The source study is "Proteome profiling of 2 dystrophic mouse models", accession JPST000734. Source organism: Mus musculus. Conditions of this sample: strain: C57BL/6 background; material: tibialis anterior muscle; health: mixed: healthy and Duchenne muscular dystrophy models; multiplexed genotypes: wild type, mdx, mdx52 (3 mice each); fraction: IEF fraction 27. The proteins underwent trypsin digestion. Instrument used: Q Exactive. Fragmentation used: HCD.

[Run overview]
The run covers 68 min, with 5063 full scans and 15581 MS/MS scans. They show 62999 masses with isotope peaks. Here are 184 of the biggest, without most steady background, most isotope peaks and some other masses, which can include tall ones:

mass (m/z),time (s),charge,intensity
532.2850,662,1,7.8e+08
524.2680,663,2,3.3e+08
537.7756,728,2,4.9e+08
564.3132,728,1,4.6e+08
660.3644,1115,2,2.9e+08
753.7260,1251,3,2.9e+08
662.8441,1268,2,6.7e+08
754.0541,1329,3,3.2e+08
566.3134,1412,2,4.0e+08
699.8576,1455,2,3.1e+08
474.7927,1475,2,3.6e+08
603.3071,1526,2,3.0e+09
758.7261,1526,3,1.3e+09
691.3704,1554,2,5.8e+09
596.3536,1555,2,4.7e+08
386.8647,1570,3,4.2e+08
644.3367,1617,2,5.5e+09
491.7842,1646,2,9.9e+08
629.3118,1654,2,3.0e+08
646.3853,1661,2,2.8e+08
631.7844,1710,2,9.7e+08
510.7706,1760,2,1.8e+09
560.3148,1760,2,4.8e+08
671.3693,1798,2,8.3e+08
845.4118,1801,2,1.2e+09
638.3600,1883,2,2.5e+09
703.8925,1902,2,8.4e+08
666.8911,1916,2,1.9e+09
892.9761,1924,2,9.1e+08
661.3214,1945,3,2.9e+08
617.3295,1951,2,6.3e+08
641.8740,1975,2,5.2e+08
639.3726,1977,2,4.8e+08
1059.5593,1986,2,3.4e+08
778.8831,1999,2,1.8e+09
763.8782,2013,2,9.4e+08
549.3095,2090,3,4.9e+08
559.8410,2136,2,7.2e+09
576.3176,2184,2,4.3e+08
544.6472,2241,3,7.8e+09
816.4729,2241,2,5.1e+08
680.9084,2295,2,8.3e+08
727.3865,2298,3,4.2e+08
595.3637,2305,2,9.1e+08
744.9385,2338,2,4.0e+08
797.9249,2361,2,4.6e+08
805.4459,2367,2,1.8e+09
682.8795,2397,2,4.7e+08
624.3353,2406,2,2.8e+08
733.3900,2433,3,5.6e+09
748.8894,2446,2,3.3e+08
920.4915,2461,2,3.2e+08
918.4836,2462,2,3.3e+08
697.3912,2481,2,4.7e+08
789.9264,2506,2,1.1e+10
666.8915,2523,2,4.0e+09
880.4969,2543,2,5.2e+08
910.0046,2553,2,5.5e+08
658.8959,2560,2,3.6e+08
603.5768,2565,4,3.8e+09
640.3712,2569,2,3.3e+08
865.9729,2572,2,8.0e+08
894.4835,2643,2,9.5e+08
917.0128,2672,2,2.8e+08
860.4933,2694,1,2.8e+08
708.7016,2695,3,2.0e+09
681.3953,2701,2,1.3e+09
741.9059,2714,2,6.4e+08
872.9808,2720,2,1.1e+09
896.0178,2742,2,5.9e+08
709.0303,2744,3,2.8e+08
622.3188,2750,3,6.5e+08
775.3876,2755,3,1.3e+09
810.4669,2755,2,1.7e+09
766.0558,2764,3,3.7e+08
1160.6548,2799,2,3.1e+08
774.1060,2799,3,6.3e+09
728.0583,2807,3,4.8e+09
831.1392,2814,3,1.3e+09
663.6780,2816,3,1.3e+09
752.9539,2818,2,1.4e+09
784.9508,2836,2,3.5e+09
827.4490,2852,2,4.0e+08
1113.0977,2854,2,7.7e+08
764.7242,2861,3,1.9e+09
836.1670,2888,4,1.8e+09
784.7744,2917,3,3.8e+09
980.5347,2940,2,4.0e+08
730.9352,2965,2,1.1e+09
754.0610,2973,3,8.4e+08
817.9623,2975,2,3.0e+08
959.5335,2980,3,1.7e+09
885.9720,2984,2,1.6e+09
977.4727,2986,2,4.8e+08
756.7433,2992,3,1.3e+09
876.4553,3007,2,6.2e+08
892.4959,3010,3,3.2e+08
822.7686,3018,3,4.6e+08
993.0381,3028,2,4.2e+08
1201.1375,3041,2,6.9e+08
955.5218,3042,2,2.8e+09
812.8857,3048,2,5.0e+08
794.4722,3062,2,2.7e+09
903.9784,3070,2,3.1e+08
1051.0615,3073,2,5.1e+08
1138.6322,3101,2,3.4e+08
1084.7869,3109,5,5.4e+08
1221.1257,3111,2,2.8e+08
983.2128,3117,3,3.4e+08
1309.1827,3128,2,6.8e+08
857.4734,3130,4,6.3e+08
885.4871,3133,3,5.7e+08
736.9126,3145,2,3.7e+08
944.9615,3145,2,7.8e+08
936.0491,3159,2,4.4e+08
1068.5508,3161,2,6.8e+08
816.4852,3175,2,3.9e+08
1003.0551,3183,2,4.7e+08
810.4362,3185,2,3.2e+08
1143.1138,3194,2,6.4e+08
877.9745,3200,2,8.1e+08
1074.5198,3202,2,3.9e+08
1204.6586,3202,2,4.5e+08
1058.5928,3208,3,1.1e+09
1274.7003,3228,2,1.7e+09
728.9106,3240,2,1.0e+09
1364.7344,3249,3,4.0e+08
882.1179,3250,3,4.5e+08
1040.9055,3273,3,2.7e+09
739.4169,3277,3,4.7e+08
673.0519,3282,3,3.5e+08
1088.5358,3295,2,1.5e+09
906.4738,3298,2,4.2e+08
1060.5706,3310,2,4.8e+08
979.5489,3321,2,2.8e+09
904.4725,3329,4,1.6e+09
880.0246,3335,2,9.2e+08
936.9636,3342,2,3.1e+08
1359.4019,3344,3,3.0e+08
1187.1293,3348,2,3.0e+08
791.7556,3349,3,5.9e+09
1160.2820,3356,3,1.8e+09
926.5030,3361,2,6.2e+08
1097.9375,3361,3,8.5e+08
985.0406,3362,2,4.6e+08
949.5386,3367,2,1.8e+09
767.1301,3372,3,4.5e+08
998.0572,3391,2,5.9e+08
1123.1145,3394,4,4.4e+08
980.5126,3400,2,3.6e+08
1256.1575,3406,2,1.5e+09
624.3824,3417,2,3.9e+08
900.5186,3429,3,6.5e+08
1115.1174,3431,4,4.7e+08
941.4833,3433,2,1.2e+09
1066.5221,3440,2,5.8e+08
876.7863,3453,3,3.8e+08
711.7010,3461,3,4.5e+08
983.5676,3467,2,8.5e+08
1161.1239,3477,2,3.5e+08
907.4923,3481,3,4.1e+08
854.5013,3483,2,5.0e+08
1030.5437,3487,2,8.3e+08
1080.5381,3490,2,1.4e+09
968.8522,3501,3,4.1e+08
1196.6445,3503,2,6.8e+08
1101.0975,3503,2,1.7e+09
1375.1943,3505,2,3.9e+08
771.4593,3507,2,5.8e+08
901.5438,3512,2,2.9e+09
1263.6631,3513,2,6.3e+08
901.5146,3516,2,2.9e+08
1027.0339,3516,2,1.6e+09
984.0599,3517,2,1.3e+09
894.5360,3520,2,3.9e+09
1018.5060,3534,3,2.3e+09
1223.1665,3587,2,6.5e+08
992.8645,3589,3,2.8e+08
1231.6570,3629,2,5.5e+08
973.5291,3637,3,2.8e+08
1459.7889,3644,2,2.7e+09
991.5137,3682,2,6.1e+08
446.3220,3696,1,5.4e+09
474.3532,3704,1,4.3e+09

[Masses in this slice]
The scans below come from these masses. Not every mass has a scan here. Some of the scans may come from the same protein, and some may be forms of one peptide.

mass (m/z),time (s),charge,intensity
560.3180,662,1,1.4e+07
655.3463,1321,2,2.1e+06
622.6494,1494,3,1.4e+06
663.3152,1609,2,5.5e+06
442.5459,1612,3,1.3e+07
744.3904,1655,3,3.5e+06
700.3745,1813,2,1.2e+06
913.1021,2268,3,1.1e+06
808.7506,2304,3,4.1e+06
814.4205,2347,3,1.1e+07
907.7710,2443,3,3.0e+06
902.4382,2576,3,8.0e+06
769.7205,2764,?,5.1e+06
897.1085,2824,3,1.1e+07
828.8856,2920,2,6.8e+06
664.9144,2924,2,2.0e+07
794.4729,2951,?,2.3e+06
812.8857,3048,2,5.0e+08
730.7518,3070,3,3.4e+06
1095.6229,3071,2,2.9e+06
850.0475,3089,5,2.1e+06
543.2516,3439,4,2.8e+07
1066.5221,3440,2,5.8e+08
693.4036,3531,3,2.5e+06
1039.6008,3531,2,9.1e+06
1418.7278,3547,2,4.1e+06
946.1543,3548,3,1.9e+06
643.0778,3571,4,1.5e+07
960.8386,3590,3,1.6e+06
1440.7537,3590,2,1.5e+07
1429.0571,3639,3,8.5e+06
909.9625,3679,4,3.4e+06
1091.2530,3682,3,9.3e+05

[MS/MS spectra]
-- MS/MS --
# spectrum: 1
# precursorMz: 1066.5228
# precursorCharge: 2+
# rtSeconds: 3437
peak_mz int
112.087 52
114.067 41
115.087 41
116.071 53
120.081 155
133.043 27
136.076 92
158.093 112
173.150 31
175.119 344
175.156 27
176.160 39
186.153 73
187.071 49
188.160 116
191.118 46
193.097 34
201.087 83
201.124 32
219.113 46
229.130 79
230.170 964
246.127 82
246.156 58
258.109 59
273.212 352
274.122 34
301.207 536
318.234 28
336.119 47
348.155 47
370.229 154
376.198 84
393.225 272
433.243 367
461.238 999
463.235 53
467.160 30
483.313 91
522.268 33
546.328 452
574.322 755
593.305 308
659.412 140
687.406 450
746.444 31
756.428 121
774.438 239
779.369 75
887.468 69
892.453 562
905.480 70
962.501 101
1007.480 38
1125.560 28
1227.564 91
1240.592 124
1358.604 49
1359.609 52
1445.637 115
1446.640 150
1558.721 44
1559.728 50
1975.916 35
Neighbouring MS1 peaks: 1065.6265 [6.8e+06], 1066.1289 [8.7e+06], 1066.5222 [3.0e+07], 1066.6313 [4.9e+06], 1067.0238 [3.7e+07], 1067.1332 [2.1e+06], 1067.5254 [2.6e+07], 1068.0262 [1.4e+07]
Assignments:
y1 +R: 175.119
y2 +A: 246.156
y3 +F: 393.225
y4 +E: 522.268
y5 +A: 593.305
y7 +GE: 779.369
y8 +L: 892.453
y9 +D: 1007.480
y11 +GY: 1227.564
y12 +M: 1358.604
y13 +S: 1445.637
y14 +I: 1558.721
b1 +(tmt)-A: 301.207
b2 +C(cam): 461.238
b3 +L: 574.322
b4 +I: 687.406
b5 +S: 774.438
b6 +M: 905.480
b7 +G: 962.501
b8 +Y: 1125.560
b9 +D: 1240.592
y1-NH3: 158.093
y2-NH3: 229.130
y3-NH3: 376.198
b5-H2O: 756.428
b6-H2O: 887.468
a1: 273.212
a2: 433.243
a3: 546.328
a4: 659.412
a5: 746.444
int GE: 187.071
int FA-CO: 191.118
int EA: 201.087
int IS: 201.124
int FA: 219.113
int C(cam)L-CO: 246.127
int GEA: 258.109
int C(cam)L: 274.122
int GYD: 336.119
int AEF: 348.155
int MGYD: 467.160
R-NH3 immonium: 112.087
F immonium: 120.081
C(cam) immonium: 133.043
Y immonium: 136.076
intact tag: 230.170
y12 iso1: 1359.609
y13 iso1: 1446.640
y14 iso1: 1559.728
Suggested sequence: (tmt)-AC(cam)LISMGYDLGEAEFAR - almost certain
Source protein: Alpha-actinin-2 (Actn2, Q9JI91)

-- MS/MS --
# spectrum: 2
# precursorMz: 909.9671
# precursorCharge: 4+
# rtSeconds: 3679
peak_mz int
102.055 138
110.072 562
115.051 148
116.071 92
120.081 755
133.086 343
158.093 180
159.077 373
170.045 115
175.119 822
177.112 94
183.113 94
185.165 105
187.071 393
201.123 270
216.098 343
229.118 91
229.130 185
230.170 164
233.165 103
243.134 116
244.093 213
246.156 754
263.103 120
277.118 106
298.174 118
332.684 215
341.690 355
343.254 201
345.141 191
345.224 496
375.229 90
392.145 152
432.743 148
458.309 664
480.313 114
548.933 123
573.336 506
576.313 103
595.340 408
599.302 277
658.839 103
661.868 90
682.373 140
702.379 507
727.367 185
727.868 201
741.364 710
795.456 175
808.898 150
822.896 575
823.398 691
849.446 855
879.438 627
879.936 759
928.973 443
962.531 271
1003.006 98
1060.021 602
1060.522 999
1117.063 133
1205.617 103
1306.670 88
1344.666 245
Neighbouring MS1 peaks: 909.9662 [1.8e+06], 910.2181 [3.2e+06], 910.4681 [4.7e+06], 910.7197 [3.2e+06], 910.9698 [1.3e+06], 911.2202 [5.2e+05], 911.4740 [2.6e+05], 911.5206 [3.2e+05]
Assignments:
y1 +R: 175.119
y2 +A: 246.156
y3 +V: 345.224
y4 +I: 458.309
y5 +D: 573.336
y6 +E: 702.379
y7 +F: 849.446
y8 +L: 962.531
y11 +GGE: 1205.617
y12 +T: 1306.670
b1 +(tmt)-L: 343.254
b2 +H: 480.313
b3 +D: 595.340
b3²⁺: 298.174
b4 +S: 682.373
b4²⁺: 341.690
b5 +I: 795.456
b9²⁺: 599.302
b10 +F: 1344.666
b11²⁺ +H: 741.364
b12²⁺ +Y: 822.896
b12³⁺: 548.933
b13²⁺ +L: 879.438
b14²⁺ +V: 928.973
b16²⁺ +FD: 1060.021
b26³⁺: 1060.522
y1-NH3: 158.093
y2-NH3: 229.130
b4-H2O²⁺: 332.684
b6-H2O²⁺: 432.743
int GG: 115.051
int TG: 159.077
int SI-H2O: 183.113
int EG: 187.071
int SI: 201.123
int TGG: 216.098
int DL: 229.118
int EL: 243.134
int GGE: 244.093
int FD: 263.103
int FE: 277.118
int TGGE: 345.141
int FED: 392.145
E immonium: 102.055
H immonium: 110.072
F immonium: 120.081
intact tag: 230.170
b12²⁺ iso1: 823.398
b13²⁺ iso1: 879.936
Suggested sequence: (tmt)-LHDSISEEGFHYLVFDLVTGGELFEDIVAR - almost certain
Source protein: Calcium/calmodulin-dependent protein kinase type II subunit gamma (Camk2g, Q923T9) (or a close relative)

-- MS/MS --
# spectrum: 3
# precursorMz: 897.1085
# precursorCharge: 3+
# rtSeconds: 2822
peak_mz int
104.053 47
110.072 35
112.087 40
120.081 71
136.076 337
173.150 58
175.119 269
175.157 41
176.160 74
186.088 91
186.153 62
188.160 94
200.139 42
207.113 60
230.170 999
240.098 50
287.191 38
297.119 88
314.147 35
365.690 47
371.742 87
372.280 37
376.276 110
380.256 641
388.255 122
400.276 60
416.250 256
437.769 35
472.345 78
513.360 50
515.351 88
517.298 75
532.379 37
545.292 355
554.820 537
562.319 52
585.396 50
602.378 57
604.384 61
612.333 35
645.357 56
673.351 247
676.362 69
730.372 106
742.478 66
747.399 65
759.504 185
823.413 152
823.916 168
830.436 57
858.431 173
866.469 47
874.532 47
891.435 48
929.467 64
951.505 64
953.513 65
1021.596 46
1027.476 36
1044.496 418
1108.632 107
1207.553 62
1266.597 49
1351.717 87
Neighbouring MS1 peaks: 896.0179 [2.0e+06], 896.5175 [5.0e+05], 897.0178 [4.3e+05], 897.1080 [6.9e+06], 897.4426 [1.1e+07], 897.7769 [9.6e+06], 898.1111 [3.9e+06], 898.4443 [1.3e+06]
Assignments:
y1 +R: 175.119
y2 +K(tmt): 532.379
y4 +NI: 759.504
y4²⁺: 380.256
y5 +D: 874.532
y5²⁺: 437.769
y6 +F: 1021.596
y7 +S: 1108.632
y7²⁺: 554.820
y8²⁺ +D: 612.333
y10 +GA: 1351.717
y10²⁺: 676.362
y12²⁺ +YM: 823.413
b1 +(tmt)-W: 416.250
b2 +E: 545.292
b3 +Q: 673.351
b4 +G: 730.372
b5 +Q: 858.431
b6 +A: 929.467
b7 +D: 1044.496
b8 +Y: 1207.553
y2-NH3: 515.351
y4-NH3: 742.478
y4-NH3²⁺: 371.742
b7-NH3: 1027.476
a1: 388.255
a2: 517.298
a3: 645.357
a5: 830.436
p-NH3³⁺: 891.435
int QG: 186.088
int QGQ: 314.147
int NIK(tmt): 585.396
M immonium: 104.053
R-NH3 immonium: 112.087
F immonium: 120.081
Y immonium: 136.076
intact tag: 230.170
y12²⁺ iso1: 823.916
Suggested sequence: (tmt)-WEQGQADYMGADSFDNIK(tmt)R - almost certain
Source protein: Glycogenin-1 (Gyg1, Q9R062)

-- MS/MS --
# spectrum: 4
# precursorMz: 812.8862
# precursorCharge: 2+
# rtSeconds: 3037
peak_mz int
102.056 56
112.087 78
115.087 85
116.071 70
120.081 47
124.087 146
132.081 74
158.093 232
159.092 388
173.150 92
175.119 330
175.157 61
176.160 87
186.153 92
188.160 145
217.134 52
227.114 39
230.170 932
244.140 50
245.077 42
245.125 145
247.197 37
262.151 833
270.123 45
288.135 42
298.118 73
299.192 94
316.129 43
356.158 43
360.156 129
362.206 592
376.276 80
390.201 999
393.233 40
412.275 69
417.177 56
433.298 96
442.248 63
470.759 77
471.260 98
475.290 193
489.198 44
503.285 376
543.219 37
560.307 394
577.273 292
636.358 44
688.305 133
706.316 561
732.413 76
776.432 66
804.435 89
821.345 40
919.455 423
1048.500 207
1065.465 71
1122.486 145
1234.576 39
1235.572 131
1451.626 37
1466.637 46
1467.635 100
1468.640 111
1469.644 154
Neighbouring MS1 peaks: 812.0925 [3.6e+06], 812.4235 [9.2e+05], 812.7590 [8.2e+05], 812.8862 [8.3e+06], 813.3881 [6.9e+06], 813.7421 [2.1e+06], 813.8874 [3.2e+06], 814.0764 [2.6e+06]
Assignments:
y1 +R: 175.119
y2 +S: 262.151
y4 +WE: 577.273
y5 +E: 706.316
y6 +D: 821.345
y8 +PF: 1065.465
y9 +G: 1122.486
y10 +L: 1235.572
b1 +(tmt)-C(cam): 390.201
b2 +L: 503.285
b3 +G: 560.307
b5 +PF: 804.435
b6 +D: 919.455
b7 +E: 1048.500
b8 +W: 1234.576
y1-NH3: 158.093
y2-H2O: 244.140
y2-NH3: 245.125
y5-H2O: 688.305
a1: 362.206
a2: 475.290
a5: 776.432
int DE: 245.077
int EW-CO: 288.135
int EW-H2O: 298.118
int EW: 316.129
int PFD: 360.156
int GPFD: 417.177
int PFDE: 489.198
E immonium: 102.056
R-NH3 immonium: 112.087
F immonium: 120.081
W immonium: 159.092
intact tag: 230.170
Suggested sequence: (tmt)-C(cam)LGPFDEWESR - almost certain
Source protein: Glycogen debranching enzyme (Agl, F8VPN4)

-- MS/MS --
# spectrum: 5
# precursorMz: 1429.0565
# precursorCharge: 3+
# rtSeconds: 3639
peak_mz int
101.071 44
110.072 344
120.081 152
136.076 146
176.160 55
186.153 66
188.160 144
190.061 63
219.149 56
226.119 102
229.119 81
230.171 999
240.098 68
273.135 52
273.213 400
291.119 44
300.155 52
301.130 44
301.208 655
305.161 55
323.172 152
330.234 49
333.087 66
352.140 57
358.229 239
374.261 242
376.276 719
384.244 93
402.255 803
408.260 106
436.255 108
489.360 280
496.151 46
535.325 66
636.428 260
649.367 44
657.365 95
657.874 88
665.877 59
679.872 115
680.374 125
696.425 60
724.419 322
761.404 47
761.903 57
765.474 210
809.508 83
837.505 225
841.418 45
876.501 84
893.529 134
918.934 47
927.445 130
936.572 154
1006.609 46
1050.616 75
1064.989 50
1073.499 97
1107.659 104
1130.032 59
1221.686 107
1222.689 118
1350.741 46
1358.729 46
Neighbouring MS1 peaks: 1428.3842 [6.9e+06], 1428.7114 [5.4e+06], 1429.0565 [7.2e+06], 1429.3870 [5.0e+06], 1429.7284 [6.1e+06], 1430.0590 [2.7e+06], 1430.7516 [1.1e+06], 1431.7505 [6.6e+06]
Assignments:
y1 +K(tmt): 376.276
y2 +L: 489.360
y3 +F: 636.428
y4 +E: 765.474
y5 +Q: 893.529
y6 +L: 1006.609
y7 +T: 1107.659
y8 +D: 1222.689
y9 +Q: 1350.741
b1 +(tmt)-A: 301.208
b2 +T: 402.255
b5 +PPQ: 724.419
b6 +I: 837.505
b7 +V: 936.572
b8 +N: 1050.616
b10 +GN: 1221.686
b11 +H: 1358.729
b11²⁺: 679.872
b12²⁺ +Y: 761.404
b13²⁺ +C(cam): 841.418
b15²⁺ +GD: 927.445
b17²⁺ +YE: 1073.499
b18²⁺ +L: 1130.032
y5-NH3: 876.501
b2-H2O: 384.244
b15-NH3²⁺: 918.934
b17-NH3²⁺: 1064.989
a1: 273.213
a2: 374.261
a5: 696.425
a6: 809.508
int PQ: 226.119
int VE: 229.119
int HY-CO: 273.135
int VEA: 300.155
int HY: 301.130
int PPQ: 323.172
int C(cam)GD: 333.087
int PPQI: 436.255
int YC(cam)GD: 496.151
int PPQIV: 535.325
int PPQIVN: 649.367
Q immonium: 101.071
H immonium: 110.072
F immonium: 120.081
Y immonium: 136.076
intact tag: 230.171
b11²⁺ iso1: 680.374
b12²⁺ iso1: 761.903
Suggested sequence: (tmt)-ATPPQIVNGNHYC(cam)GDYELFVEAVEQDTLQEFLK(tmt) via the M+2 peak - almost certain
Source protein: SH3 domain-binding glutamic acid-rich-like protein 3 (Sh3bgrl3, Q91VW3)

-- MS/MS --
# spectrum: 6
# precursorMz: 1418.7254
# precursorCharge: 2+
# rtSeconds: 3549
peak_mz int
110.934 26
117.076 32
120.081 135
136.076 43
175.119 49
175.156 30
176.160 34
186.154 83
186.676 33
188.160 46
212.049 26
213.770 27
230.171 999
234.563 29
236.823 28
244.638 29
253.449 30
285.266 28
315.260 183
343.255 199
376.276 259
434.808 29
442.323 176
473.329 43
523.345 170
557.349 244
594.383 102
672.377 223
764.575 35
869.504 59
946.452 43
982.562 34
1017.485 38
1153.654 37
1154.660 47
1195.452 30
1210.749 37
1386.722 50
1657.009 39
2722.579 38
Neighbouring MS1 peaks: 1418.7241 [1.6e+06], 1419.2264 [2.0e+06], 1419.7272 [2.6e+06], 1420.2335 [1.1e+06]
Assignments:
y1 +K(tmt): 376.276
y2 +F: 523.345
y3 +A: 594.383
y5 +FQ: 869.504
y9: 1153.654
b1 +(tmt)-I: 343.255
b2 +V: 442.323
b3 +D: 557.349
b4 +D: 672.377
b7 +C(cam)GG: 946.452
b8 +A: 1017.485
a1: 315.260
p-CH4SO²⁺: 1386.722
F immonium: 120.081
intact tag: 230.171
y9 iso1: 1154.660
Suggested sequence: (tmt)-IVDDC(cam)GGAFTM(ox)GTIGGGIFQAFK(tmt) - almost certain
Source protein: Mitochondrial import inner membrane translocase subunit Tim17-A (Timm17a, Q9Z0V8)

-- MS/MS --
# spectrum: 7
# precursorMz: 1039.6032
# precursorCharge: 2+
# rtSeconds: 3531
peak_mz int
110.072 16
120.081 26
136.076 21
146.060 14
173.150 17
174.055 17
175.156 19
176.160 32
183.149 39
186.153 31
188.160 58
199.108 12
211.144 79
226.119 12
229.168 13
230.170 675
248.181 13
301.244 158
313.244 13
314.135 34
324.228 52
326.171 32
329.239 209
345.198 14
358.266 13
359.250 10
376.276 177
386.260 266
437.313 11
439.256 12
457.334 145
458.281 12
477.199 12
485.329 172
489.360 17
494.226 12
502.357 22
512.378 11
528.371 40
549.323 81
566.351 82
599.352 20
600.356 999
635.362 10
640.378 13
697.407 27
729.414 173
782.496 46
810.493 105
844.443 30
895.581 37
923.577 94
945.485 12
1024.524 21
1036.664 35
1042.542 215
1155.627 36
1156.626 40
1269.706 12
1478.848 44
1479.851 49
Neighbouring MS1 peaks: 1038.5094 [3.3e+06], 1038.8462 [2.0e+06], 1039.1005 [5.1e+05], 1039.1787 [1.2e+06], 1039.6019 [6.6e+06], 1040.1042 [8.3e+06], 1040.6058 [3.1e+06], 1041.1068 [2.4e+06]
Assignments:
y1 +K(tmt): 376.276
y2 +W(kyn): 566.351
y3 +Y: 729.414
y4 +D: 844.443
y5 +T: 945.485
y6 +P: 1042.542
y7 +I: 1155.627
y10 +PLI: 1478.848
b1 +(tmt)-V: 329.239
b2 +G: 386.260
b3 +V: 485.329
b4 +D: 600.356
b5 +P: 697.407
b6 +L: 810.493
b7 +I: 923.577
b8 +I: 1036.664
y1-NH3: 359.250
y2-NH3: 549.323
y6-H2O: 1024.524
a1: 301.244
a2: 358.266
a3: 457.334
a6: 782.496
a7: 895.581
int PL-CO: 183.149
int PT: 199.108
int PL: 211.144
int PTD: 314.135
int PLI: 324.228
int DPL: 326.171
int PLII: 437.313
int DPLI: 439.256
int PTDY: 477.199
Y immonium: 136.076
intact tag: 230.170
y7 iso1: 1156.626
y10 iso1: 1479.851
Suggested sequence: (tmt)-VGVDPLIIPTDYW(kyn)K(tmt) - highly likely
Source protein: Xaa-Pro aminopeptidase 1 (Xpnpep1, Q3UE92)

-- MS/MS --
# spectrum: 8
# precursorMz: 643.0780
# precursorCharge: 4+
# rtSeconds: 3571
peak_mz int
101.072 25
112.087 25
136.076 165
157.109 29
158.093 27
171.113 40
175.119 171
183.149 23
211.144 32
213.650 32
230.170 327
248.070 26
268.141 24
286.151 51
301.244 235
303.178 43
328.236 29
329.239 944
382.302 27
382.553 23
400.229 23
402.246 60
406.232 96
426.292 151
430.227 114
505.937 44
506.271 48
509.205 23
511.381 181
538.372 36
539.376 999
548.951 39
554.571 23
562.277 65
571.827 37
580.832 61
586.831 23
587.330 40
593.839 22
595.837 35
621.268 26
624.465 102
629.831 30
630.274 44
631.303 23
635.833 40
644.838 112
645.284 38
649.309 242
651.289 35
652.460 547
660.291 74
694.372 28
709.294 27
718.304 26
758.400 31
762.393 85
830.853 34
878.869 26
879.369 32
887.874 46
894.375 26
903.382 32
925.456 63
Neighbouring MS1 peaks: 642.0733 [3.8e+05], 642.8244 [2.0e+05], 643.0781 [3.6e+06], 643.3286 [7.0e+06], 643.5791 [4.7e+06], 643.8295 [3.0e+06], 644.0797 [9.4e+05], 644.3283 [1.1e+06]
Assignments:
y1 +R: 175.119
y2 +Q: 303.178
y3 +V: 402.246
y4 +C(cam): 562.277
y5 +S: 649.309
y6 +L: 762.393
y7 +Y: 925.456
y13²⁺: 830.853
b1 +(tmt)-V: 329.239
b2 +P: 426.292
b3 +L: 539.376
b4 +I: 652.460
y1-H2O: 157.109
y1-NH3: 158.093
y2-NH3: 286.151
y5-H2O: 631.303
y11-NH3²⁺: 709.294
a1: 301.244
a3: 511.381
a4: 624.465
int LG: 171.113
int PL-CO: 183.149
int PL: 211.144
int SC(cam): 248.070
Q immonium: 101.072
R-NH3 immonium: 112.087
Y immonium: 136.076
intact tag: 230.170
Suggested sequence: (tmt)-VPLILGSPEDVQEYLSC(cam)VQR plus a calcium ion in place of two protons (+37.947 Da), site not determined - highly likely
Source protein: Fructose-1,6-bisphosphatase isozyme 2 (Fbp2, P70695)

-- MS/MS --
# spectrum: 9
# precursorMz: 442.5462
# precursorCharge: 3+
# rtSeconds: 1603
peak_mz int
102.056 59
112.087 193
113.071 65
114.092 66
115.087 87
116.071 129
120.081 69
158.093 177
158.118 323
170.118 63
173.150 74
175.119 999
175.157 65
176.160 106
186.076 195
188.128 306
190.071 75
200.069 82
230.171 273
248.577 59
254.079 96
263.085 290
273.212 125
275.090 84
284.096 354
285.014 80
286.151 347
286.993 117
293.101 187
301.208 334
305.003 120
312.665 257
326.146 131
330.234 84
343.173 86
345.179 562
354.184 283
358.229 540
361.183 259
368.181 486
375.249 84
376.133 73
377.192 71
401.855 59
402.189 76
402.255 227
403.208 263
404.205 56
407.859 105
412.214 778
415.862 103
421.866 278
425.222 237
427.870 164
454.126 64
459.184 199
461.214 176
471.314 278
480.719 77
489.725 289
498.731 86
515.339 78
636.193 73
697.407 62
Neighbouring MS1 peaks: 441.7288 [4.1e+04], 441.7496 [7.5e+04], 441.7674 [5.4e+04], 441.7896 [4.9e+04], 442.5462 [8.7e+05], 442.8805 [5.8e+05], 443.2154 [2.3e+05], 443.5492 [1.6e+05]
Assignments:
y1 +R: 175.119
y3 +GE: 361.183
y5²⁺ +AD(ca): 293.101
b1 +(tmt)-A: 301.208
b2 +T: 402.255
b3 +L: 515.339
y1-NH3: 158.093
y2-H2O: 286.151
y3-H2O: 343.173
y4-H2O²⁺: 248.577
y5-H2O²⁺: 284.096
a1: 273.212
E immonium: 102.056
R-NH3 immonium: 112.087
intact tag: 230.171
Suggested sequence: (tmt)-ATLPEADGER with a calcium ion in place of two protons (+37.947 Da); the site is not settled - highly likely
Source protein: Alpha-actinin-2 (Actn2, Q9JI91)

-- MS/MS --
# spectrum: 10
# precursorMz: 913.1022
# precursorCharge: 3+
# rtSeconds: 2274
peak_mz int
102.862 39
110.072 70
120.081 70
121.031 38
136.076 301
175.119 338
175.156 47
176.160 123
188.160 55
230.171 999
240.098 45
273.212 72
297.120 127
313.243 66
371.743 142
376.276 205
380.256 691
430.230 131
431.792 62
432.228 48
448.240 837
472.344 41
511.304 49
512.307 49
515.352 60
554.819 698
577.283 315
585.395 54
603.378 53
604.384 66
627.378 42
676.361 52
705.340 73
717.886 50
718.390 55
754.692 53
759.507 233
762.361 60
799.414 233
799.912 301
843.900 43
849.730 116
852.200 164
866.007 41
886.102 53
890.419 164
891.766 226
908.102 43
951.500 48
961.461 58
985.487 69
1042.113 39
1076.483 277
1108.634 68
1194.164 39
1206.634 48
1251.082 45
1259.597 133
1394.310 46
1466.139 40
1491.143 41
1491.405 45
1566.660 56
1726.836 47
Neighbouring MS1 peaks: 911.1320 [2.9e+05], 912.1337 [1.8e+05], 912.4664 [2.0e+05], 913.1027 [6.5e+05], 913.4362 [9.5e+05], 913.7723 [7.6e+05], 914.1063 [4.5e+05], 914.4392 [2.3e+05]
Compared with scan 3, the neutral mass is about 47.98 Da heavier. The peaks in common include scan 3's y1, y4, y4²⁺, y7, y7²⁺ and y10²⁺.
Assignments:
y1 +R: 175.119
y4 +NIK(tmt): 759.507
y4²⁺: 380.256
y6²⁺ +FD: 511.304
y7 +S: 1108.634
y7²⁺: 554.819
y10²⁺ +GAD: 676.361
b1 +(tmt)-W(diox): 448.240
b2 +E: 577.283
b3 +Q: 705.340
b4 +G: 762.361
b5 +Q: 890.419
b6 +A: 961.461
b7 +D: 1076.483
y2-NH3: 515.352
y4-NH3²⁺: 371.743
y8-NH3: 1206.634
p-CH4SO³⁺: 891.766
int NIK(tmt): 585.395
F immonium: 120.081
Y immonium: 136.076
intact tag: 230.171
Suggested sequence: (tmt)-W(diox)EQGQADYM(ox)GADSFDNIK(tmt)R - highly likely
Source protein: Glycogenin-1 (Gyg1, Q9R062)

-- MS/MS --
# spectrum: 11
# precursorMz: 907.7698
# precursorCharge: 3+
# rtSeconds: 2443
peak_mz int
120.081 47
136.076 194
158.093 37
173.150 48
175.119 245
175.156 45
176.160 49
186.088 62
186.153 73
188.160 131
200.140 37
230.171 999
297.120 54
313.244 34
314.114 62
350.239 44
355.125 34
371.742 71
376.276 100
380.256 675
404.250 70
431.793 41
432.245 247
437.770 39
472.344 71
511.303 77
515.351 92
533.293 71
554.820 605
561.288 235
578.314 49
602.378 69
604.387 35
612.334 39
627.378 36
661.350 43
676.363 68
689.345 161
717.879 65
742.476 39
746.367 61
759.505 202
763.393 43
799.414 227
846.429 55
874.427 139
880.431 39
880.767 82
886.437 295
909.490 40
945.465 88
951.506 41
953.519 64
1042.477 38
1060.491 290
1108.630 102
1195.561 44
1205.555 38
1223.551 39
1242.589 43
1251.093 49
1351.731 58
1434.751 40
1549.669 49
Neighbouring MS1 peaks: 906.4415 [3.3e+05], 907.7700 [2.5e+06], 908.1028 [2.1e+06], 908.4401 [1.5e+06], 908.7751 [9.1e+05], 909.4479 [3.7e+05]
Compared with scan 10, the neutral mass is about 16.00 Da lighter. Shared peaks include that scan's y1, y4, y4²⁺, y6²⁺, y7, y7²⁺ and y10²⁺. Moved by the same mass: scan 10's b1 to 432.245, b2 to 561.288, b3 to 689.345, b4 to 746.367, b5 to 874.427.
Assignments:
y1 +R: 175.119
y4 +NIK(tmt): 759.505
y4²⁺: 380.256
y5²⁺ +D: 437.770
y6²⁺ +F: 511.303
y7 +S: 1108.630
y7²⁺: 554.820
y8²⁺ +D: 612.334
y10²⁺ +GA: 676.363
b1 +(tmt)-W(ox): 432.245
b2 +E: 561.288
b3 +Q: 689.345
b4 +G: 746.367
b5 +Q: 874.427
b6 +A: 945.465
b7 +D: 1060.491
b8 +Y: 1223.551
y1-NH3: 158.093
y2-NH3: 515.351
y4-NH3: 742.476
y4-NH3²⁺: 371.742
y11-CH4SO: 1434.751
b7-H2O: 1042.477
b12-CH4SO: 1549.669
a1: 404.250
a2: 533.293
a3: 661.350
a5: 846.429
a8: 1195.561
p-CH4SO³⁺: 886.437
int QG: 186.088
F immonium: 120.081
Y immonium: 136.076
intact tag: 230.171
Suggested sequence: (tmt)-W(ox)EQGQADYM(ox)GADSFDNIK(tmt)R - highly likely
Source protein: Glycogenin-1 (Gyg1, Q9R062)

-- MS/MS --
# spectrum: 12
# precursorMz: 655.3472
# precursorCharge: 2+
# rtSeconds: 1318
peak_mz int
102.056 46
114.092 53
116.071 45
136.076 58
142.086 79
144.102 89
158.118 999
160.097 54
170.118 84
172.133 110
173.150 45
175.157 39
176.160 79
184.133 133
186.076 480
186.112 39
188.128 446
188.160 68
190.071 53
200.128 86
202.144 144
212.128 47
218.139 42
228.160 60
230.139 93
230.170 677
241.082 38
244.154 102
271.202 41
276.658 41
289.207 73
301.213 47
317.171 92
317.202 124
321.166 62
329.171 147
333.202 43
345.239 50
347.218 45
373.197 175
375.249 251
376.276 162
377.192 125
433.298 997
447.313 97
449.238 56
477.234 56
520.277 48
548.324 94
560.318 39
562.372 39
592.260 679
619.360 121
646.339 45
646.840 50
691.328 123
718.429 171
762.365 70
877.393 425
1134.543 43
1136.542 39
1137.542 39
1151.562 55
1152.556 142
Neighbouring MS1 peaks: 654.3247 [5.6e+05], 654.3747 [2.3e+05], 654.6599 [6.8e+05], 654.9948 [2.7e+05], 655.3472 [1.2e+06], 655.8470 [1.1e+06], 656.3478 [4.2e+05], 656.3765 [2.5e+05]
Assignments:
y1 +K(tmt): 376.276
y2 +G: 433.298
y3 +D: 548.324
y4 +A: 619.360
y5 +V: 718.429
b1 +(tmt)-S: 317.202
b2 +C(cam): 477.234
b3 +D: 592.260
b4 +V: 691.328
b5 +A: 762.365
b6 +D: 877.393
a1: 289.207
a2: 449.238
p-H2O²⁺: 646.339
intact tag: 230.170
p-H2O²⁺ iso1: 646.840
Suggested sequence: (tmt)-SC(cam)DVADGK(tmt) - almost certain
Source protein: Glycogen debranching enzyme (Agl, F8VPN4)

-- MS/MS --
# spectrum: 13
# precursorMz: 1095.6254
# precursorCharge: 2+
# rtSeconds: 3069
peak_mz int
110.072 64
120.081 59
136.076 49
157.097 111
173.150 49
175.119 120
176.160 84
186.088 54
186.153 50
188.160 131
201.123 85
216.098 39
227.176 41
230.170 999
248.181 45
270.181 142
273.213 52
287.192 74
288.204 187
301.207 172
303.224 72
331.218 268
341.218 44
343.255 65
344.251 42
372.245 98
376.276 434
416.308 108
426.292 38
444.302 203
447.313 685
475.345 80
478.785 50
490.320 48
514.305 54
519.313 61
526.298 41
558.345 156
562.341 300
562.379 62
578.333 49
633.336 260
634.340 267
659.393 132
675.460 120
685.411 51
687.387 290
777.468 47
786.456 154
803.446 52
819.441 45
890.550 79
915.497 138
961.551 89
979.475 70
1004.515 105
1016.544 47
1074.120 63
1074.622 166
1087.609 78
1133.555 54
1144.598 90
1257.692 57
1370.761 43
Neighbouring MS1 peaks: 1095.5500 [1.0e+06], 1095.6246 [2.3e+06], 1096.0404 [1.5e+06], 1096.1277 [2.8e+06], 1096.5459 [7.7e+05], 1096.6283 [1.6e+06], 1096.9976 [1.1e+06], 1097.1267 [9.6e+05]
Assignments:
y1 +K(tmt): 376.276
y2 +A: 447.313
y3 +D: 562.341
b1 +(tmt)-T: 331.218
b2 +I: 444.302
b3 +N: 558.345
b4 +E: 687.387
b5 +V: 786.456
b6 +E: 915.497
b7 +T: 1016.544
b8 +Q: 1144.598
b9 +I: 1257.692
b10 +L: 1370.761
b2-H2O: 426.292
a1: 303.224
a2: 416.308
a4: 659.393
intact tag: 230.170
Suggested sequence: (tmt)-TINEVETQILTRDAK(tmt) via the M+1 peak - highly likely
Source protein: Alpha-actinin-2 (Actn2, Q9JI91)

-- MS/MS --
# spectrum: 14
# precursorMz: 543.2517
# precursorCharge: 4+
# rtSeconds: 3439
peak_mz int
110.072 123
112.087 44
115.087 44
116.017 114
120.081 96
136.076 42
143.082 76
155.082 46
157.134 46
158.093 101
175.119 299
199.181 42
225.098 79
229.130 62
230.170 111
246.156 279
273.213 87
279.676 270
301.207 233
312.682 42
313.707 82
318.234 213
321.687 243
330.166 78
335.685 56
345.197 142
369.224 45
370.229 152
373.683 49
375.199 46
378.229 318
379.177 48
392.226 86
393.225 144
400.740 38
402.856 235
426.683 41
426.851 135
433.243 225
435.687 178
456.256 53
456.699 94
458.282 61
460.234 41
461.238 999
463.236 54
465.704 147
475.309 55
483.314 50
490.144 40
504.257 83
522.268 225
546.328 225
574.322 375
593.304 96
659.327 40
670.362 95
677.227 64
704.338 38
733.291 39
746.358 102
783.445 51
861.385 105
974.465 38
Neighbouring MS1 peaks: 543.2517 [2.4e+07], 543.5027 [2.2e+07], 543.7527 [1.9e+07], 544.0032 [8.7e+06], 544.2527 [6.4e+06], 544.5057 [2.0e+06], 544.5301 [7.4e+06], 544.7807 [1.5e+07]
Relative to scan 1, the neutral mass is about 37.95 Da heavier. Recurring here: scan 1's b1, b2, b3, y1, y2, y3, y4 and y5.
Assignments:
y1 +R: 175.119
y2 +A: 246.156
y3 +F: 393.225
y4 +E: 522.268
y5 +A: 593.304
b1 +(tmt)-A: 301.207
b2 +C(cam): 461.238
b3 +L: 574.322
y1-NH3: 158.093
y2-NH3: 229.130
y4-H2O: 504.257
y6-H2O: 704.338
y13-H2O²⁺: 733.291
a1: 273.213
a2: 433.243
a3: 546.328
R-NH3 immonium: 112.087
F immonium: 120.081
Y immonium: 136.076
intact tag: 230.170
Suggested sequence: (tmt)-AC(cam)LISMGYDLGEAEFAR plus a calcium ion in place of two protons (+37.947 Da), site not determined - highly likely
Source protein: Alpha-actinin-2 (Actn2, Q9JI91)

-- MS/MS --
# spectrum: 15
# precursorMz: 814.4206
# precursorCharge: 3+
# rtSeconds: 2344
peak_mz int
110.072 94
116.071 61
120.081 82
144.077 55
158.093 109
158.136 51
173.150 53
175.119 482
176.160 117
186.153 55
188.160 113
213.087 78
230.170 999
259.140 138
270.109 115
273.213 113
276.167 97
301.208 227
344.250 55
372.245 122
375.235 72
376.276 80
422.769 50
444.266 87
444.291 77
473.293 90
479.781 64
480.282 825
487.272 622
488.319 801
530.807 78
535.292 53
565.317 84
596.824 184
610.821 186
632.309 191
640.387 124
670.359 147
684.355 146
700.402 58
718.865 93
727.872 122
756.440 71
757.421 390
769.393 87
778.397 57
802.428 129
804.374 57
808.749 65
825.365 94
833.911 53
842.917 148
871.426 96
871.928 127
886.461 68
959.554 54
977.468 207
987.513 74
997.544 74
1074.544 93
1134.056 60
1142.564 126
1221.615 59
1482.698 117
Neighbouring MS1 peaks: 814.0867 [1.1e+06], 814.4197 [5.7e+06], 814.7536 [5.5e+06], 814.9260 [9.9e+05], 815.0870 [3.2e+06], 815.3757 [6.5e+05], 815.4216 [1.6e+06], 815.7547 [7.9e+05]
Assignments: -
Suggested sequence: unidentified

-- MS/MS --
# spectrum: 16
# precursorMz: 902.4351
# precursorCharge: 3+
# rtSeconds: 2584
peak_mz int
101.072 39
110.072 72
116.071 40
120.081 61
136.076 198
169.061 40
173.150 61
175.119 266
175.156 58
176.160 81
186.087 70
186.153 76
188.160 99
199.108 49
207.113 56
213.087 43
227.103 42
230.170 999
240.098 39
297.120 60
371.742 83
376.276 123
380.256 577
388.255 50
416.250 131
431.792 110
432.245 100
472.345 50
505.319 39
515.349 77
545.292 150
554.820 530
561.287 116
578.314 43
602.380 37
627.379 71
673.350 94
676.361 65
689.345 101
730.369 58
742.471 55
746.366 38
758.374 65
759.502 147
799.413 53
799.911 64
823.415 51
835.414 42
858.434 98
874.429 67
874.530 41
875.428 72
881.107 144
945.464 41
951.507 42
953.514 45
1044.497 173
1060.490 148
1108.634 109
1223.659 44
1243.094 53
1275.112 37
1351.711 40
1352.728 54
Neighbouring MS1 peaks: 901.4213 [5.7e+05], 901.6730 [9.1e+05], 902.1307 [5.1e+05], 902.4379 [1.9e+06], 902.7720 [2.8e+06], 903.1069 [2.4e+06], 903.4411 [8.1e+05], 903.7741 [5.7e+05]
Relative to scan 11, the neutral mass is about 16.00 Da lighter. The peaks in common include that scan's y1, y4, y4²⁺, y7, y7²⁺ and y10²⁺. Moved by the same mass: that scan's b1 to 416.250, b2 to 545.292, b3 to 673.350, b4 to 730.369, b5 to 858.434.
Assignments:
y1 +R: 175.119
y4 +NIK(tmt): 759.502
y4²⁺: 380.256
y5 +D: 874.530
y7 +SF: 1108.634
y7²⁺: 554.820
y8 +D: 1223.659
y10 +GA: 1351.711
y10²⁺: 676.361
b1 +(tmt)-W: 416.250
b2 +E: 545.292
b3 +Q: 673.350
b4 +G: 730.369
b5 +Q: 858.434
b7 +AD: 1044.497
y2-NH3: 515.349
y4-NH3: 742.471
y4-NH3²⁺: 371.742
a1: 388.255
p-CH4SO³⁺: 881.107
int QG: 186.087
Q immonium: 101.072
F immonium: 120.081
Y immonium: 136.076
intact tag: 230.170
Suggested sequence: (tmt)-WEQGQADYM(ox)GADSFDNIK(tmt)R - more likely than not / (tmt)-W(ox)EQGQADYMGADSFDNIK(tmt)R - less likely
The peaks do not settle the modification site.
Source protein: Glycogenin-1 (Gyg1, Q9R062)

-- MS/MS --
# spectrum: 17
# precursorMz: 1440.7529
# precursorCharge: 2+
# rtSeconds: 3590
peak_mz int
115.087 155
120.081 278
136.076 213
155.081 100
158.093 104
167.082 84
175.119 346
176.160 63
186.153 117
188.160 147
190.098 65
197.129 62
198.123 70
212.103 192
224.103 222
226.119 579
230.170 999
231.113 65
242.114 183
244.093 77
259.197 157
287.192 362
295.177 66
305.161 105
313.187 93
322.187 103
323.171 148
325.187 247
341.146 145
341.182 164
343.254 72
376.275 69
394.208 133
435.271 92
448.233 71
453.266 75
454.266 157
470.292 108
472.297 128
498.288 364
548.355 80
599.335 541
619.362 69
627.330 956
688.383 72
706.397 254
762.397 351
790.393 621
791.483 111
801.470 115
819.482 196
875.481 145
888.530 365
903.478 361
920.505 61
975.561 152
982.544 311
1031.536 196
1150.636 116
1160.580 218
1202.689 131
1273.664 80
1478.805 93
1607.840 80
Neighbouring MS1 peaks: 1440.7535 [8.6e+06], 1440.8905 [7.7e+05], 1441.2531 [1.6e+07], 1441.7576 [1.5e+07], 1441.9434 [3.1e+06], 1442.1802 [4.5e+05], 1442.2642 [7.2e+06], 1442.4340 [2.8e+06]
Assignments:
y1 +R: 175.119
y2 +F: 322.187
y3 +I: 435.271
y4 +I: 548.355
y7 +GSV: 791.483
y8 +P: 888.530
y9 +S: 975.561
y11 +NL: 1202.689
y13 +FE: 1478.805
y14 +E: 1607.840
b1 +(tmt)-G: 287.192
b3 +PN: 498.288
b4 +E: 627.330
b5 +Y: 790.393
b6 +I: 903.478
b7 +Q: 1031.536
b8 +E: 1160.580
b9 +I: 1273.664
y1-NH3: 158.093
y2-NH3: 305.161
a1: 259.197
a3: 470.292
a4: 599.335
a5: 762.397
a6: 875.481
int PG: 155.081
int PN: 212.103
int SPG-H2O: 224.103
int SPG: 242.114
int NE: 244.093
int PNE: 341.146
int PGSV: 341.182
int PGSVI: 454.266
F immonium: 120.081
Y immonium: 136.076
intact tag: 230.170
Suggested sequence: (tmt)-GPNEYIQEIEFENLSPGSVIIFR - almost certain
Source protein: Glycogen debranching enzyme (Agl, F8VPN4)

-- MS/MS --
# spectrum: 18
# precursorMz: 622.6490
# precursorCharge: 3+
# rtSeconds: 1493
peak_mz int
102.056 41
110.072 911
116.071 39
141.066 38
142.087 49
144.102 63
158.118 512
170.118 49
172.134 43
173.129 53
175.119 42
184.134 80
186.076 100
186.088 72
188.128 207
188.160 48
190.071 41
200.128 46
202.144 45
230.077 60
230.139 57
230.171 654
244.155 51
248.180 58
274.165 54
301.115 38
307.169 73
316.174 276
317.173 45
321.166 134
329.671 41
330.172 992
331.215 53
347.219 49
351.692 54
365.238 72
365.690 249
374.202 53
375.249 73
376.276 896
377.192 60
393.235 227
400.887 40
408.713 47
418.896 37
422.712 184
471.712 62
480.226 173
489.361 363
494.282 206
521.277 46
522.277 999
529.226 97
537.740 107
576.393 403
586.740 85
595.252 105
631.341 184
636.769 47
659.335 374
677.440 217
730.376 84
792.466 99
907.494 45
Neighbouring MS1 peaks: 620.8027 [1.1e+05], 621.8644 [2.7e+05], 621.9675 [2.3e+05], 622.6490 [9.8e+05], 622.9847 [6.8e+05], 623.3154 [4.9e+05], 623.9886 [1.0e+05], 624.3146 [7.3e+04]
Assignments:
y1 +K(tmt): 376.276
y2 +L: 489.361
y3 +S: 576.393
y4 +T: 677.440
y5 +D: 792.466
y6 +D: 907.494
b1 +(tmt)-Y: 393.235
b2 +E: 522.277
b3 +H: 659.335
b3²⁺: 330.172
b4 +A: 730.376
b4²⁺: 365.690
b5²⁺ +N: 422.712
b6²⁺ +D: 480.226
b7²⁺ +D: 537.740
b8²⁺ +D: 595.252
b3-H2O²⁺: 321.166
b6-NH3²⁺: 471.712
b7-NH3²⁺: 529.226
b8-NH3²⁺: 586.740
b9-H2O²⁺: 636.769
a1: 365.238
a2: 494.282
a3: 631.341
int AN: 186.088
int ND: 230.077
int AND: 301.115
E immonium: 102.056
H immonium: 110.072
intact tag: 230.171
Suggested sequence: (tmt)-YEHANDDDTSLK(tmt) - almost certain
Source protein: Pyridoxal-dependent decarboxylase domain-containing protein 1 (Pdxdc1, Q99K01)

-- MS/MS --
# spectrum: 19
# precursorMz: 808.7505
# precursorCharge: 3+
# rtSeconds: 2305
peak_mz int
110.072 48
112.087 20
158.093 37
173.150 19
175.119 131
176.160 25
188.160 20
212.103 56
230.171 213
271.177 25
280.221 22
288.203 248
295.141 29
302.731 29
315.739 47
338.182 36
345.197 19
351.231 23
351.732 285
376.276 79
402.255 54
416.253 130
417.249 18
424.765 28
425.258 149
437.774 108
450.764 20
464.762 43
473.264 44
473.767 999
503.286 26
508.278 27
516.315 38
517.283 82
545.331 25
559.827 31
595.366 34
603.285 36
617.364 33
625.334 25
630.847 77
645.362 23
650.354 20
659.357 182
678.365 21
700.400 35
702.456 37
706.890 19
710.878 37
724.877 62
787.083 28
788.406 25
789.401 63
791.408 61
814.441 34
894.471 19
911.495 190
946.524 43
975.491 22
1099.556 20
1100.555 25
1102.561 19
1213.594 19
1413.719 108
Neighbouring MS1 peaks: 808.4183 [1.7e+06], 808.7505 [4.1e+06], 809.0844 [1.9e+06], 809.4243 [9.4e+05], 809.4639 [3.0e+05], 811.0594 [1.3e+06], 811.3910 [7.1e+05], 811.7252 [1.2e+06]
Assignments:
y1 +R: 175.119
y2 +L: 288.203
y3 +E: 417.249
y4 +V: 516.315
y5 +T: 617.364
y8 +PNM(ox): 975.491
b2 +(tmt)-K(tmt)D: 702.456
b2²⁺: 351.732
b3²⁺ +E: 416.253
b4 +N(deam): 946.524
b4²⁺: 473.767
b5²⁺ +S: 517.283
b7²⁺ +IN: 630.847
b8²⁺ +G: 659.357
b9²⁺ +M: 724.877
y1-NH3: 158.093
y2-NH3: 271.177
y6-CH4SO: 700.400
y7-CH4SO: 814.441
y8-CH4SO: 911.495
y10-CH4SO: 1099.556
y11-CH4SO: 1213.594
y13-CH4SO: 1413.719
b4-H2O²⁺: 464.762
b5-H2O²⁺: 508.278
b8-H2O²⁺: 650.354
p-CH4SO³⁺: 787.083
int PN: 212.103
R-NH3 immonium: 112.087
intact tag: 230.171
y10-CH4SO iso1: 1100.555
Suggested sequence: (tmt)-K(tmt)DEN(deam)SINGMPNM(ox)TVELR via the M+1 peak - highly likely
Source protein: Glycogen debranching enzyme (Agl, F8VPN4)

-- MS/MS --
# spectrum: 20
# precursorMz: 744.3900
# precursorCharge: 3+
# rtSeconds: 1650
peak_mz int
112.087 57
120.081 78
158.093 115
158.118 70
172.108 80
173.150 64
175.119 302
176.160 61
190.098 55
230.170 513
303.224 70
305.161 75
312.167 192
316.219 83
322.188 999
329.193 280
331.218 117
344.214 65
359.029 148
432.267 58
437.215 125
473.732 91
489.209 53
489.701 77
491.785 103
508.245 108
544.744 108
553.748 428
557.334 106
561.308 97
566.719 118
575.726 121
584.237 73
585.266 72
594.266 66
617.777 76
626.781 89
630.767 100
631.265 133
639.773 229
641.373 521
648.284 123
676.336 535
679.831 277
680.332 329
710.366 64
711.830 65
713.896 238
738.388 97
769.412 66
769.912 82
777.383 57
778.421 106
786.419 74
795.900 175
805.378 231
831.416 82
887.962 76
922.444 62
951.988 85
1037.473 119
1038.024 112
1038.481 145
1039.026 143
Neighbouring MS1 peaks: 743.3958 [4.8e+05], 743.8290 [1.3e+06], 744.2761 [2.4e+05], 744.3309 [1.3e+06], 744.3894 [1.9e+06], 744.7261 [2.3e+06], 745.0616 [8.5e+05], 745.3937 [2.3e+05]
Assignments:
y1 +R: 175.119
y3 +PG: 329.193
y6 +ALQ: 641.373
y8²⁺ +K(tmt)D: 557.334
y11²⁺ +PSE: 713.896
y12²⁺ +E: 778.421
b1 +(tmt)-T: 331.218
b2 +T: 432.267
b3 +E: 561.308
b4 +D: 676.336
b5 +E: 805.378
b9²⁺: 738.388
b10²⁺ +D: 795.900
b11²⁺ +A: 831.416
b12²⁺ +L: 887.962
b13²⁺ +Q: 951.988
y1-NH3: 158.093
y3-NH3: 312.167
y12-H2O²⁺: 769.412
y12-NH3²⁺: 769.912
a1: 303.224
a5: 777.383
int PSEK(tmt)D: 786.419
R-NH3 immonium: 112.087
intact tag: 230.170
Suggested sequence: (tmt)-TTEDEPSEK(tmt)DALQPGR - almost certain
Source protein: Fructose-1,6-bisphosphatase isozyme 2 (Fbp2, P70695)

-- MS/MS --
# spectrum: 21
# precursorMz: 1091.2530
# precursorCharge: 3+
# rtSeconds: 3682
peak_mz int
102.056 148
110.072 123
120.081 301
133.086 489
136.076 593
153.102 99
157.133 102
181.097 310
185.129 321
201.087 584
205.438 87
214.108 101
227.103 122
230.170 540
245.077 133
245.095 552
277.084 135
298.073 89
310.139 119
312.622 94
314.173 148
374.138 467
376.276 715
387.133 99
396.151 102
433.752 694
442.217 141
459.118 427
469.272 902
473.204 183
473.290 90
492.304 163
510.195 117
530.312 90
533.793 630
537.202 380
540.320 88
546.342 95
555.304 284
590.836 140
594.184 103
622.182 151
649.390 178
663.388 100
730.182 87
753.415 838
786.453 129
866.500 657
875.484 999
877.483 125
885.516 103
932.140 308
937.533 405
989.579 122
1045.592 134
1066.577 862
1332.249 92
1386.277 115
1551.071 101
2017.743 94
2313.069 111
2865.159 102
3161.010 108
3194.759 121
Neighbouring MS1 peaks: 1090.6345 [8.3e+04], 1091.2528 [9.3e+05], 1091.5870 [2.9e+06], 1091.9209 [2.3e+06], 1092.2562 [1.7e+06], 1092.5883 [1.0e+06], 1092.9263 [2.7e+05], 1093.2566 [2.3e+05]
Assignments:
y1 +K(tmt): 376.276
y3 +C(cam)I: 649.390
y5 +PE: 875.484
y7 +GI: 1045.592
b2 +(tmt)-YV: 492.304
b4 +FN: 753.415
b5 +L: 866.500
b6 +A: 937.533
b7 +E: 1066.577
int LAE: 314.173
int PM(ox)E: 374.138
int PEC(cam): 387.133
int VPM(ox)E: 473.204
int PM(ox)EY: 537.202
E immonium: 102.056
F immonium: 120.081
Y immonium: 136.076
intact tag: 230.170
Suggested sequence: (tmt)-YVFNLAELAELVPM(ox)EYVGIPEC(cam)IK(tmt) - highly likely
Source protein: BCL2/adenovirus E1B 19 kDa protein-interacting protein 2 (Bnip2, O54940)

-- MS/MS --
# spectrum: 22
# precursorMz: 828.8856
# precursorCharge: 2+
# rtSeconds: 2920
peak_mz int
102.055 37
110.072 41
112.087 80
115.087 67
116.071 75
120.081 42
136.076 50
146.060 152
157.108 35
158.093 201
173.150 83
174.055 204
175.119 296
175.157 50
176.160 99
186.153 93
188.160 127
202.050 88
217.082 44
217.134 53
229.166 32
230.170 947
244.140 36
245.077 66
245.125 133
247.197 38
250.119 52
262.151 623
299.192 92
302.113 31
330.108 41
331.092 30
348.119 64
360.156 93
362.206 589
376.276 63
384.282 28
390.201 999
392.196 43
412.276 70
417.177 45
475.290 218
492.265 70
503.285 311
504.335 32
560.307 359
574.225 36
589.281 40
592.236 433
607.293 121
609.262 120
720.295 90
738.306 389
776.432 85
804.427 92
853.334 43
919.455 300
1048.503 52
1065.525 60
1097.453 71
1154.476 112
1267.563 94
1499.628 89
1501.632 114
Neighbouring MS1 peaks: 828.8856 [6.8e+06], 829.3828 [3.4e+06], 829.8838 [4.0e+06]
Relative to scan 4, this peptide measures about 32.00 Da heavier. The peaks in common include that scan's b1, b2, b3, b5, b6, b7, y1 and y2. Moved by the same mass: that scan's y4 to 609.262, y5 to 738.306, y6 to 853.334, y8 to 1097.453, y9 to 1154.476.
Assignments:
y1 +R: 175.119
y2 +S: 262.151
y4 +W(diox)E: 609.262
y5 +E: 738.306
y6 +D: 853.334
y8 +PF: 1097.453
y9 +G: 1154.476
y10 +L: 1267.563
b1 +(tmt)-C(cam): 390.201
b2 +L: 503.285
b3 +G: 560.307
b5 +PF: 804.427
b6 +D: 919.455
b7 +E: 1048.503
y1-H2O: 157.108
y1-NH3: 158.093
y2-H2O: 244.140
y2-NH3: 245.125
y4-NH3: 592.236
y5-H2O: 720.295
a1: 362.206
a2: 475.290
a5: 776.432
int ES: 217.082
int DE: 245.077
int EW(diox)-H2O: 330.108
int EW(diox): 348.119
int PFD: 360.156
int GPFD: 417.177
E immonium: 102.055
R-NH3 immonium: 112.087
F immonium: 120.081
intact tag: 230.170
Suggested sequence: (tmt)-C(cam)LGPFDEW(diox)ESR - highly likely
Source protein: Glycogen debranching enzyme (Agl, F8VPN4)

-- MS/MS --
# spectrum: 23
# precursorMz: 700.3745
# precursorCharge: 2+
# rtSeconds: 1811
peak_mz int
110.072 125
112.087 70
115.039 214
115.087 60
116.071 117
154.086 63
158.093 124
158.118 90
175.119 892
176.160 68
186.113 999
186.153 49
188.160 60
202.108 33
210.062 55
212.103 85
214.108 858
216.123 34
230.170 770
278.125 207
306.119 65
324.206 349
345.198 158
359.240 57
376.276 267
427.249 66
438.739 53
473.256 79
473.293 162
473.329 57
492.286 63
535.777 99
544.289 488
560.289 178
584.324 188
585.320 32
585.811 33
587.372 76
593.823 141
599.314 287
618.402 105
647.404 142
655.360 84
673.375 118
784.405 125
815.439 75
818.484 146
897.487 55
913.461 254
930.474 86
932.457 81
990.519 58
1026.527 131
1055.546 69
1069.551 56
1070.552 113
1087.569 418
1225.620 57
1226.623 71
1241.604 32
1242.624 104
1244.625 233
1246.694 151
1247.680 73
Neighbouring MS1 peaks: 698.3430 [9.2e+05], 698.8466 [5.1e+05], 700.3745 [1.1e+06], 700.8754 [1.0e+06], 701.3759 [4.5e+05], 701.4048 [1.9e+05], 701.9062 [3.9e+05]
Assignments:
y1 +R: 175.119
y3 +LA: 359.240
y5 +EE(-h2o): 599.314
y9: 1055.546
b1 +(tmt)-D: 345.198
b2 +Q: 473.256
b3 +S: 560.289
b4 +L: 673.375
b6 +QE: 930.474
b9 +E(-h2o)LA: 1225.620
y1-NH3: 158.093
b4-H2O: 655.360
b5-NH3: 784.405
R-NH3 immonium: 112.087
intact tag: 230.170
b9 iso1: 1226.623
Suggested sequence: (tmt)-DQSLQEE(-h2o)LAR - highly likely
Source protein: Alpha-actinin-2 (Actn2, Q9JI91)

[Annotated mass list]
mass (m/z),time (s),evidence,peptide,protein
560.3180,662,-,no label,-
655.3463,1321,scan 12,(tmt)-SC(cam)DVADGK(tmt),Agl
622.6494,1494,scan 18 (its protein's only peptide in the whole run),(tmt)-YEHANDDDTSLK(tmt),Pdxdc1 (rests on one peptide)
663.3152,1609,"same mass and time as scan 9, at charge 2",(tmt)-ATLPEADGER with a calcium ion in place of two protons (+37.947 Da); the site is not settled,Actn2
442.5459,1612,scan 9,"(tmt)-ATLPEADGER, carrying a calcium ion in place of two protons (+37.947 Da) at an undetermined site",Actn2
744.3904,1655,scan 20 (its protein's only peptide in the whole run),(tmt)-TTEDEPSEK(tmt)DALQPGR,Fbp2 (rests on one peptide)
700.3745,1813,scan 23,(tmt)-DQSLQEE(-h2o)LAR,Actn2
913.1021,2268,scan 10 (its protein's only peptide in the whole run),(tmt)-W(diox)EQGQADYM(ox)GADSFDNIK(tmt)R,Gyg1 (rests on one peptide)
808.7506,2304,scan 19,(tmt)-K(tmt)DEN(deam)SINGMPNM(ox)TVELR via the M+1 peak,Agl
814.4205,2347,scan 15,no label,-
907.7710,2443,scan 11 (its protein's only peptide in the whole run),(tmt)-W(ox)EQGQADYM(ox)GADSFDNIK(tmt)R,Gyg1 (rests on one peptide)
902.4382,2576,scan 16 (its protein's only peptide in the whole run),(tmt)-WEQGQADYM(ox)GADSFDNIK(tmt)R (site uncertain),Gyg1 (rests on one peptide)
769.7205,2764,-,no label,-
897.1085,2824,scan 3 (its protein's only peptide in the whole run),(tmt)-WEQGQADYMGADSFDNIK(tmt)R,Gyg1 (rests on one peptide)
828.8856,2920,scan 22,(tmt)-C(cam)LGPFDEW(diox)ESR,Agl
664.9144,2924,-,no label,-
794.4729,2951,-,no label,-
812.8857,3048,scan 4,(tmt)-C(cam)LGPFDEWESR,Agl
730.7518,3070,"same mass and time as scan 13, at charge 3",(tmt)-TINEVETQILTRDAK(tmt) via the M+1 peak,Actn2
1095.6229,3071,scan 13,(tmt)-TINEVETQILTRDAK(tmt) via the M+1 peak,Actn2
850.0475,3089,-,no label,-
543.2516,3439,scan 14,"(tmt)-AC(cam)LISMGYDLGEAEFAR plus a calcium ion in place of two protons (+37.947 Da), site not determined",Actn2
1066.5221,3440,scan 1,(tmt)-AC(cam)LISMGYDLGEAEFAR,Actn2
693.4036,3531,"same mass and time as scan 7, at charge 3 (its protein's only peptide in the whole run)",(tmt)-VGVDPLIIPTDYW(kyn)K(tmt),Xpnpep1 (rests on one peptide)
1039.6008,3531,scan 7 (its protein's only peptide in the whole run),(tmt)-VGVDPLIIPTDYW(kyn)K(tmt),Xpnpep1 (rests on one peptide)
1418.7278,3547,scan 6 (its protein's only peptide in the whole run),(tmt)-IVDDC(cam)GGAFTM(ox)GTIGGGIFQAFK(tmt),Timm17a (rests on one peptide)
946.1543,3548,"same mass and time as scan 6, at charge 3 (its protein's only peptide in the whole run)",(tmt)-IVDDC(cam)GGAFTM(ox)GTIGGGIFQAFK(tmt),Timm17a (rests on one peptide)
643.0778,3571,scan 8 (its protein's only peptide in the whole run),(tmt)-VPLILGSPEDVQEYLSC(cam)VQR with a calcium ion in place of two protons (+37.947 Da); the site is not settled,Fbp2 (rests on one peptide)
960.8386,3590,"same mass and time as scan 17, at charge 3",(tmt)-GPNEYIQEIEFENLSPGSVIIFR,Agl
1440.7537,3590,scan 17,(tmt)-GPNEYIQEIEFENLSPGSVIIFR,Agl
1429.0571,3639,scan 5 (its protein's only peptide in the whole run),(tmt)-ATPPQIVNGNHYC(cam)GDYELFVEAVEQDTLQEFLK(tmt) via the M+2 peak,Sh3bgrl3 (rests on one peptide)
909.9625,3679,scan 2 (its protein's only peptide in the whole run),(tmt)-LHDSISEEGFHYLVFDLVTGGELFEDIVAR,Camk2g (or a close relative) (rests on one peptide)
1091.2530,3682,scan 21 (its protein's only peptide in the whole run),(tmt)-YVFNLAELAELVPM(ox)EYVGIPEC(cam)IK(tmt),Bnip2 (rests on one peptide)

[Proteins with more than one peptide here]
- Scans 1, 9, 13, 14 and 23: 4 peptides of Alpha-actinin-2 (Actn2, Q9JI91). These scans cover residues 563-572, 622-631, 734-748 and 780-796 of its 894 residues.
- Scans 4, 12, 17, 19 and 22: 4 peptides of Glycogen debranching enzyme (Agl, F8VPN4). These scans cover residues 136-146, 258-265, 791-807 and 827-849 of its 1532 residues.
- Scans 8 and 20: 2 peptides of Fructose-1,6-bisphosphatase isozyme 2 (Fbp2, P70695). These scans cover residues 143-158 and 315-334 of its 339 residues.